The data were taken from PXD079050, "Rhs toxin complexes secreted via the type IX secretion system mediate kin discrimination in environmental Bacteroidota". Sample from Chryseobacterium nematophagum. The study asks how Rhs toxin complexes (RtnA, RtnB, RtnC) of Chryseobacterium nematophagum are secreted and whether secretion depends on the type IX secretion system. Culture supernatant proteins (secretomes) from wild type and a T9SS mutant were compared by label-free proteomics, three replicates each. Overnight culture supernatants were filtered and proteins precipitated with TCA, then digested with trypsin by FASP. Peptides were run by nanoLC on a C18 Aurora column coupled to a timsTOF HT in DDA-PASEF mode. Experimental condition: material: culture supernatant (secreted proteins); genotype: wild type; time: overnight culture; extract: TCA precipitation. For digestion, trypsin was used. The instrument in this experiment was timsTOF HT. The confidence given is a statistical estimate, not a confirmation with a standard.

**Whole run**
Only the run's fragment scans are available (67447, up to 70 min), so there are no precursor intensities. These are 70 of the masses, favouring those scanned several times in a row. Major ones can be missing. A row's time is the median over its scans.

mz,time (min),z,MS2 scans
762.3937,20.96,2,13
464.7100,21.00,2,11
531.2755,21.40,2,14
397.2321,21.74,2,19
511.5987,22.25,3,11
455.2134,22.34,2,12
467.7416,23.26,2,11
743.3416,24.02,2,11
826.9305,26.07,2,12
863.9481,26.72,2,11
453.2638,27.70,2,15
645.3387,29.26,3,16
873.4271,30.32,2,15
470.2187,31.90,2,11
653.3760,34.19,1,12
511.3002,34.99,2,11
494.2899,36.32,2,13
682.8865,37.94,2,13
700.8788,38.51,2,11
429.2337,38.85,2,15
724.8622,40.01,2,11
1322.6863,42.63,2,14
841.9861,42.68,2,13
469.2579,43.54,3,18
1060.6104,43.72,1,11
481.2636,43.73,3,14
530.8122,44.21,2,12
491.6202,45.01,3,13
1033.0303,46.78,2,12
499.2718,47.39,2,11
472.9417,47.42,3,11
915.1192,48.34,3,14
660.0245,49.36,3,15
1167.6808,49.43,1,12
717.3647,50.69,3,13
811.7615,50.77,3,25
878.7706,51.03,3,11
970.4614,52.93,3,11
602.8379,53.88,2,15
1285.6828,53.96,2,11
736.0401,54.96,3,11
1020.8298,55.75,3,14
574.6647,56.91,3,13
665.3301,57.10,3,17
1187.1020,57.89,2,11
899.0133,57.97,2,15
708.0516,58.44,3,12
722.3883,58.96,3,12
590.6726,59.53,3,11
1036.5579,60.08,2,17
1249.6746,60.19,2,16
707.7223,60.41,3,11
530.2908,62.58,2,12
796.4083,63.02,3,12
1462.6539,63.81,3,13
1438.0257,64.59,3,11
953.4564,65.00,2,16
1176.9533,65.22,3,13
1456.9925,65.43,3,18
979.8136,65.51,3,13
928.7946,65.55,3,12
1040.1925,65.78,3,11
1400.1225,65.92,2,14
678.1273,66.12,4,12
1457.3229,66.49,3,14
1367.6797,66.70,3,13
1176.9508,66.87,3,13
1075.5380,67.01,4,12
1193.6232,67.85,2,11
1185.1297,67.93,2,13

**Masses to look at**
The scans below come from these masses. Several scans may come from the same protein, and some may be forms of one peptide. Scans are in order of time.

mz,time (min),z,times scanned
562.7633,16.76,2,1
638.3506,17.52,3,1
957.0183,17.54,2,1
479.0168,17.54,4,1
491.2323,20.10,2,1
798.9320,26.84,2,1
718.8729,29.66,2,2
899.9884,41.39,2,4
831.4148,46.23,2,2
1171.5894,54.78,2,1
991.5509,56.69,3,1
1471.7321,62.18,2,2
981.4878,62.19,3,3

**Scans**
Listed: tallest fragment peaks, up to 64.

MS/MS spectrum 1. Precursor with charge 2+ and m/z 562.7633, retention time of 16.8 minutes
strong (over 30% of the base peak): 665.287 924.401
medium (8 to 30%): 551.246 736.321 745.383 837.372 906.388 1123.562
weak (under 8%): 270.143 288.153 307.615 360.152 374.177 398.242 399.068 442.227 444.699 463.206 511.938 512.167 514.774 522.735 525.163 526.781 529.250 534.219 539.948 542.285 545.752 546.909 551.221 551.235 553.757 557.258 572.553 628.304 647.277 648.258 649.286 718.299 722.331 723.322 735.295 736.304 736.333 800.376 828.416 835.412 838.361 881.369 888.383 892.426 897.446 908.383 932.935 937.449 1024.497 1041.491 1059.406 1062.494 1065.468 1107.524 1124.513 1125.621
Assignment: SISTANSSSDR
P(correct): 0.99
From: Dihydrolipoamide acetyltransferase component of pyruvate dehydrogenase complex (D1632_10155, A0A3M7LB03)
Matched peaks:
270.143 → b3-H2O
288.153 → b3
360.152 → y3-NH3
442.227 → b5-H2O
534.219 → y5-NH3
551.246 → y5
553.757 → prec-H2O(2+)
557.258 → b6-NH3
647.277 → y6-H2O
648.258 → y6-NH3
665.287 → y6
736.321 → y7
837.372 → y8
906.388 → y9-H2O
924.401 → y9
1124.513 → prec

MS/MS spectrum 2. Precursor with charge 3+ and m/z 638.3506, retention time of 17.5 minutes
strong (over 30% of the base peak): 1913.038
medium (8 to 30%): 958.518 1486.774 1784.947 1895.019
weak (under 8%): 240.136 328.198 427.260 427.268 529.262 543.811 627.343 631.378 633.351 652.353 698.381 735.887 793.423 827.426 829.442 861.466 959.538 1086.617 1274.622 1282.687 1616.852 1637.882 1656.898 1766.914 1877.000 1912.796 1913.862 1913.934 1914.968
Assignment: KQAVPSSEKPTEQKVEK
P(correct): 0.99
From: Dihydrolipoamide acetyltransferase component of pyruvate dehydrogenase complex (D1632_10155, A0A3M7LB03)
Matched peaks:
240.136 → b2-NH3
328.198 → b3
427.268 → b4
529.262 → PSSEK internal
543.811 → y9(2+)
631.378 → y5
698.381 → b7
793.423 → y14(2+)
827.426 → b8
861.466 → y7
958.518 → y8
1086.617 → y9
1486.774 → y13
1637.882 → b15
1656.898 → y15
1766.914 → b16
1784.947 → y16
1913.038 → prec

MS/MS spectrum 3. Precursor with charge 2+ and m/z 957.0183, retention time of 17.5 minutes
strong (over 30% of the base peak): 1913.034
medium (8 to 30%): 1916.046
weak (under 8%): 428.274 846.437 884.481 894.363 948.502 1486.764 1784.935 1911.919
Assignment: KQAVPSSEKPTEQKVEK
P(correct): 0.60
From: Dihydrolipoamide acetyltransferase component of pyruvate dehydrogenase complex (D1632_10155, A0A3M7LB03), if the peptide is right
Matched peaks:
948.502 → prec-NH3(2+)
1486.764 → y13
1784.935 → y16
1913.034 → prec

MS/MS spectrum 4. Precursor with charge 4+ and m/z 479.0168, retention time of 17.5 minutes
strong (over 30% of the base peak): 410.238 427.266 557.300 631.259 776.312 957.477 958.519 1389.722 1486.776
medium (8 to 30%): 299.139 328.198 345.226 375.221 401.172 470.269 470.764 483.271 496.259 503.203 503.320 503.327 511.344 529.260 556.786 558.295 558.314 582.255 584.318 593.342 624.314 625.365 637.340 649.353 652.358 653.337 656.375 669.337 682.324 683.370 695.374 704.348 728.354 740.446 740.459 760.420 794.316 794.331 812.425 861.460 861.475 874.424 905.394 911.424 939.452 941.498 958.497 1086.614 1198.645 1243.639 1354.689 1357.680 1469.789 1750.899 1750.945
Same neutral mass as scan 2, at another charge and at about the same time. Recurring here: that scan's b3, b4, y7, y8, y9 and y13.
Assignment: KQAVPSSEKPTEQKVEK
P(correct): 0.99
From: Dihydrolipoamide acetyltransferase component of pyruvate dehydrogenase complex (D1632_10155, A0A3M7LB03)
Matched peaks:
328.198 → b3
375.221 → y3
410.238 → b4-NH3
427.266 → b4
470.764 → y8-H2O(2+)
496.259 → y13(3+)
503.320 → y4
529.260 → PSSEK internal
593.342 → b6-H2O
683.370 → PTEQKV internal
760.420 → y6
861.475 → y7
941.498 → y8-NH3
958.519 → y8
1086.614 → y9
1389.722 → y12
1486.776 → y13

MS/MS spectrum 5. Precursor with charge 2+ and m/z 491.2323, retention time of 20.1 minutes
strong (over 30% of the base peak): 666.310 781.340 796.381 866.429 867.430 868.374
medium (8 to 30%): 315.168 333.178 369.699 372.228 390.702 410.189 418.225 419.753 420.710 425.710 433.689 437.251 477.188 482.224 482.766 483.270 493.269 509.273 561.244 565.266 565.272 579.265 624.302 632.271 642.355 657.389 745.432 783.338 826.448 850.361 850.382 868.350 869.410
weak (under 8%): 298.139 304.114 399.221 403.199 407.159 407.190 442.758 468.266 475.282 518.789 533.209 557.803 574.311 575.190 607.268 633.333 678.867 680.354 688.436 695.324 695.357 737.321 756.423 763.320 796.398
Assignment: LSDTMTEGK
P(correct): 0.99
From: Dihydrolipoamide acetyltransferase component of pyruvate dehydrogenase complex (D1632_10155, A0A3M7LB03)
Matched peaks:
298.139 → b3-H2O
304.114 → SDT internal
315.168 → y3-H2O
333.178 → y3
482.224 → prec-H2O(2+)
565.266 → y5
666.310 → y6
781.340 → y7
850.361 → y8-H2O
868.374 → y8

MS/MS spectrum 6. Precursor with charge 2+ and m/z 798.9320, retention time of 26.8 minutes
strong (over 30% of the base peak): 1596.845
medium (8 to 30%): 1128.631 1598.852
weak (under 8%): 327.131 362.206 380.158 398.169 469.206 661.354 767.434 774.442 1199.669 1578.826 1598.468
Assignment: none found

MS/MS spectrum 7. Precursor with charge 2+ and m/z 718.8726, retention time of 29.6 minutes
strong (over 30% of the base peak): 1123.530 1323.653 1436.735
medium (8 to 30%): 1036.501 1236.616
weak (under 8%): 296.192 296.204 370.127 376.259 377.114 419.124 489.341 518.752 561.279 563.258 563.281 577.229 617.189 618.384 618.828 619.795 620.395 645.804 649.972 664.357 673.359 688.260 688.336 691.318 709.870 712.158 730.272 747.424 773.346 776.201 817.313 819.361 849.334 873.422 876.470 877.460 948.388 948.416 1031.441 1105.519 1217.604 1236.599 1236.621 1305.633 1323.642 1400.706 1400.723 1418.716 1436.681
Assignment: LSLSC(cam)EEELTKK
P(correct): 0.99
From: Uncharacterized protein (D1632_04950, A0A3M7LDI8)
Matched peaks:
296.192 → b3-H2O
376.259 → y3
377.114 → SC(cam)E internal
419.124 → C(cam)EE internal
489.341 → y4
518.752 → y8(2+)
561.279 → b5
618.384 → y5
709.870 → prec-H2O(2+)
747.424 → y6
819.361 → b7
876.470 → y7
948.388 → b8
1036.501 → y8
1105.519 → y9-H2O
1123.530 → y9
1236.616 → y10
1305.633 → y11-H2O
1323.642 → y11
1436.735 → prec

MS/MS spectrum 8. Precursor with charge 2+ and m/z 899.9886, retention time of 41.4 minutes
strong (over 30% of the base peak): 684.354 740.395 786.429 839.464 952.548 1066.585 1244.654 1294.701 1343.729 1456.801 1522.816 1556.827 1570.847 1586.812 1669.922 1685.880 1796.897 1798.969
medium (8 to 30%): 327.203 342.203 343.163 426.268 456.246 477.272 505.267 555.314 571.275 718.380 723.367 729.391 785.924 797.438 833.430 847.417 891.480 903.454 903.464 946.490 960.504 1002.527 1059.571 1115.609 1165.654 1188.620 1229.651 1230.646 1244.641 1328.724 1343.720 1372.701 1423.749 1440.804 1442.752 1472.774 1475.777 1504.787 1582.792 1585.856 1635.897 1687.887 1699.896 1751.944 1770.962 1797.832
Assignment: QN(deam)LVLDLWIAGAHYGK
P(correct): 0.55
Also possible: Q(deam)NLVLDLWIAGAHYGK (confidence 0.05)
From: DUF3575 domain-containing protein (D1632_17040, A0A3M7L974), if the peptide is right
Matched peaks (first sequence):
456.246 → b4
684.354 → b6
797.438 → b7
891.480 → prec-NH3(2+)
1002.527 → y9
1115.609 → y10
1230.646 → y11
1343.720 → y12
1442.752 → y13
1798.969 → prec

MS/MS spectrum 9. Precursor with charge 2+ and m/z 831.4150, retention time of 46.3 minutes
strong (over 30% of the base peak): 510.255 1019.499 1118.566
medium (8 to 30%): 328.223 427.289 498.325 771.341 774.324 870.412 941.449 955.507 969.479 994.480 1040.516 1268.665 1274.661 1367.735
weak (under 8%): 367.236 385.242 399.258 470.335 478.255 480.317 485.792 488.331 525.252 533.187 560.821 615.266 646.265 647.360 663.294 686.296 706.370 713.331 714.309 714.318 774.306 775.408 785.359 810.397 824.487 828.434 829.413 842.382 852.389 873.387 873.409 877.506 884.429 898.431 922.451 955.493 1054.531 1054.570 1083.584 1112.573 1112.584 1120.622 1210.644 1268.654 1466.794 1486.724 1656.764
Assignment: no peptide assigned

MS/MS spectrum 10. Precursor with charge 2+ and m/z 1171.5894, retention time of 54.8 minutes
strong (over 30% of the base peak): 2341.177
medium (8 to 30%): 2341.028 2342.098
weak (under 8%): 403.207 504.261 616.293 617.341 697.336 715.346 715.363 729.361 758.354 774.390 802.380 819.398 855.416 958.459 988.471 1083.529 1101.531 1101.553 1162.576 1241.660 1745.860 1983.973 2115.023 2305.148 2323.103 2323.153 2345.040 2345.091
Assignment: ATSVEQVSADIPEGVEIITMPR
P(correct): 0.90
From: Dihydrolipoamide acetyltransferase component of pyruvate dehydrogenase complex (D1632_10155, A0A3M7LB03)
Matched peaks:
403.207 → y3
504.261 → y4
616.293 → b6
617.341 → y5
715.363 → b7
802.380 → b8
855.416 → b9-H2O
988.471 → b10
1083.529 → b11-H2O
1101.553 → b11
1162.576 → prec-H2O(2+)
1241.660 → y11
1983.973 → y18

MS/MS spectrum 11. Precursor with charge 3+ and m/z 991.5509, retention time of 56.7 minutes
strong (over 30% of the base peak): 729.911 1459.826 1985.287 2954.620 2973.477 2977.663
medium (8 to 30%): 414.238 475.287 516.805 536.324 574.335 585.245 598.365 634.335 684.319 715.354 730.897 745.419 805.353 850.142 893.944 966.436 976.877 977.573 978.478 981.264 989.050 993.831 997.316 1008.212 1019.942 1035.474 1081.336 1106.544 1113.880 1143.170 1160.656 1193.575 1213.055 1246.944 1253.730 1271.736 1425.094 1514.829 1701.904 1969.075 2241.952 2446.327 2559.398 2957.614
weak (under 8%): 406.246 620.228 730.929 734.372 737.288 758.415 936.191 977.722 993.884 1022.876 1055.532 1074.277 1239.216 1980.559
Assignment: KGDILAFNIVSIQDPLTDKNTITNTLK
P(correct): 0.90
From: Uncharacterized protein (D1632_04950, A0A3M7LDI8)
Matched peaks:
414.238 → b4
475.287 → y4
516.805 → y9(2+)
536.324 → b10(2+)
598.365 → b6
729.911 → y13(2+)
745.419 → b7
1253.730 → b12-H2O
1271.736 → b12
1514.829 → b14
1701.904 → y15
2446.327 → y22
2559.398 → y23

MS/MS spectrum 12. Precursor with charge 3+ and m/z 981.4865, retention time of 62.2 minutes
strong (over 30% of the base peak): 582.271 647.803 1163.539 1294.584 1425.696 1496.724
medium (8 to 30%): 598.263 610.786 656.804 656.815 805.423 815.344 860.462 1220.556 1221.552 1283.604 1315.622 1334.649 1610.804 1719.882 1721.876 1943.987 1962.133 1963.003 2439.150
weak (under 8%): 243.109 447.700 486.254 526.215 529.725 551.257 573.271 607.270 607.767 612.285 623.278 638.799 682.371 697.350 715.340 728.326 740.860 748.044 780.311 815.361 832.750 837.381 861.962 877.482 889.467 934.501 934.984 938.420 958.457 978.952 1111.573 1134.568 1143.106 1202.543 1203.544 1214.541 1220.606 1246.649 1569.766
Assignment: QGVEEGGASPVDSVLAIIGPAGTDVSNMGSK
P(correct): 0.90
From: Dihydrolipoamide acetyltransferase component of pyruvate dehydrogenase complex (D1632_10155, A0A3M7LB03)
Matched peaks:
526.215 → b5-NH3
573.271 → y12-H2O(2+)
582.271 → y12(2+)
610.786 → y13(2+)
623.278 → y6
715.340 → y15-NH3(2+)
728.326 → b8
815.361 → b9
837.381 → y8
938.420 → y9
1134.568 → y24-H2O(2+)
1163.539 → y12
1202.543 → y13-H2O
1203.544 → y13-NH3
1220.556 → y13
1294.584 → b14-H2O
1315.622 → y14-H2O
1425.696 → b15
1496.724 → b16

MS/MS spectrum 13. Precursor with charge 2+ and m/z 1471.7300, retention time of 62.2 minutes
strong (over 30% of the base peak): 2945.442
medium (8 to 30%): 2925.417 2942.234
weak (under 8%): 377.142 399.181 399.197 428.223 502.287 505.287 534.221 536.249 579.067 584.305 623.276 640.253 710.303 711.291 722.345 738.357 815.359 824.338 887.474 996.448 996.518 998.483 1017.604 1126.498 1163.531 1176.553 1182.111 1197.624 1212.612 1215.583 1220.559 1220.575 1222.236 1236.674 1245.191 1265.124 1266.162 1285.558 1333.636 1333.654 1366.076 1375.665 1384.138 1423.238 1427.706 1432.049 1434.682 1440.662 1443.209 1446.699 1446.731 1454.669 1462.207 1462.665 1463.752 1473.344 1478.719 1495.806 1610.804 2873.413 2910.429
The same neutral mass as scan 12, in a different charge state and at about the same time. The peaks in common include scan 12's b9, y6, y12 and y13.
Assignment: QGVEEGGASPVDSVLAIIGPAGTDVSNMGSK
P(correct): 0.90
From: Dihydrolipoamide acetyltransferase component of pyruvate dehydrogenase complex (D1632_10155, A0A3M7LB03)
Matched peaks:
536.249 → y5
623.276 → y6
640.253 → b7-NH3
710.303 → b8-H2O
711.291 → b8-NH3
722.345 → y7
815.359 → b9
1126.498 → b12
1163.531 → y12
1220.559 → y13
1265.124 → y27(2+)
1333.636 → y14
1446.731 → y15
1478.719 → b16-H2O

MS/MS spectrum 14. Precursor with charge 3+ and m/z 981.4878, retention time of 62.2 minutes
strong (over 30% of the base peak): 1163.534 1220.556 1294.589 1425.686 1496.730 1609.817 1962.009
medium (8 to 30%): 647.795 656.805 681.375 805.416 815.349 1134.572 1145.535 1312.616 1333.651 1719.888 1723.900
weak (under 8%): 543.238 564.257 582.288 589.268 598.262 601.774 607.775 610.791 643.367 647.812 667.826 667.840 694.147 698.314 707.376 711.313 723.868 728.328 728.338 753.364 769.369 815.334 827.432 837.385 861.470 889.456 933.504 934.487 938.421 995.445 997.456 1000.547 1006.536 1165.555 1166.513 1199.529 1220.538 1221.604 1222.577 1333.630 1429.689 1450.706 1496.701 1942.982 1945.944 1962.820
Same neutral mass as scan 13, at another charge and at about the same time. The peaks in common include that scan's b9, y12, y13 and y14.
Assignment: QGVEEGGASPVDSVLAIIGPAGTDVSNMGSK
P(correct): 0.90
From: Dihydrolipoamide acetyltransferase component of pyruvate dehydrogenase complex (D1632_10155, A0A3M7LB03)
Matched peaks:
543.238 → b5
601.774 → y13-H2O(2+)
610.791 → y13(2+)
723.868 → y15(2+)
728.328 → b8
815.349 → b9
837.385 → y8
938.421 → y9
995.445 → y10
1134.572 → y24-H2O(2+)
1145.535 → y12-H2O
1163.534 → y12
1220.556 → y13
1294.589 → b14-H2O
1312.616 → b14
1333.651 → y14
1425.686 → b15
1429.689 → y15-NH3
1496.730 → b16
1609.817 → b17

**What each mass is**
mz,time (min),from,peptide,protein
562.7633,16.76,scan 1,SISTANSSSDR,Dihydrolipoamide acetyltransferase component of pyruvate dehydrogenase complex (A0A3M7LB03)
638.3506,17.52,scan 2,KQAVPSSEKPTEQKVEK,Dihydrolipoamide acetyltransferase component of pyruvate dehydrogenase complex (A0A3M7LB03)
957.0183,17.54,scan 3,KQAVPSSEKPTEQKVEK (uncertain),"Dihydrolipoamide acetyltransferase component of pyruvate dehydrogenase complex (A0A3M7LB03), if the peptide is right"
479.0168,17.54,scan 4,KQAVPSSEKPTEQKVEK,Dihydrolipoamide acetyltransferase component of pyruvate dehydrogenase complex (A0A3M7LB03)
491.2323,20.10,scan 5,LSDTMTEGK,Dihydrolipoamide acetyltransferase component of pyruvate dehydrogenase complex (A0A3M7LB03)
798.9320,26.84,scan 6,unassigned,-
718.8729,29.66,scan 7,LSLSC(cam)EEELTKK,Uncharacterized protein (A0A3M7LDI8)
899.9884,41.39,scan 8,QN(deam)LVLDLWIAGAHYGK (uncertain),"DUF3575 domain-containing protein (A0A3M7L974), if the peptide is right"
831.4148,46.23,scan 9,unassigned,-
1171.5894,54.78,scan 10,ATSVEQVSADIPEGVEIITMPR,Dihydrolipoamide acetyltransferase component of pyruvate dehydrogenase complex (A0A3M7LB03)
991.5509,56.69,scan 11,KGDILAFNIVSIQDPLTDKNTITNTLK,Uncharacterized protein (A0A3M7LDI8)
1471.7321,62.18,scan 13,QGVEEGGASPVDSVLAIIGPAGTDVSNMGSK,Dihydrolipoamide acetyltransferase component of pyruvate dehydrogenase complex (A0A3M7LB03)
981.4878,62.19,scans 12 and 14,QGVEEGGASPVDSVLAIIGPAGTDVSNMGSK,Dihydrolipoamide acetyltransferase component of pyruvate dehydrogenase complex (A0A3M7LB03)

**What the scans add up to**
- Scans 1, 2, 4, 5, 10, 12, 13 and 14: 5 peptides of Dihydrolipoamide acetyltransferase component of pyruvate dehydrogenase complex (D1632_10155, A0A3M7LB03). These scans cover residues 10-18, 112-133, 183-230 and 236-246 of its 531 residues. Scan 3 may belong here too.
- Scans 7 and 11: 2 peptides of Uncharacterized protein (D1632_04950, A0A3M7LDI8). These scans cover residues 86-97 and 133-159 of its 163 residues.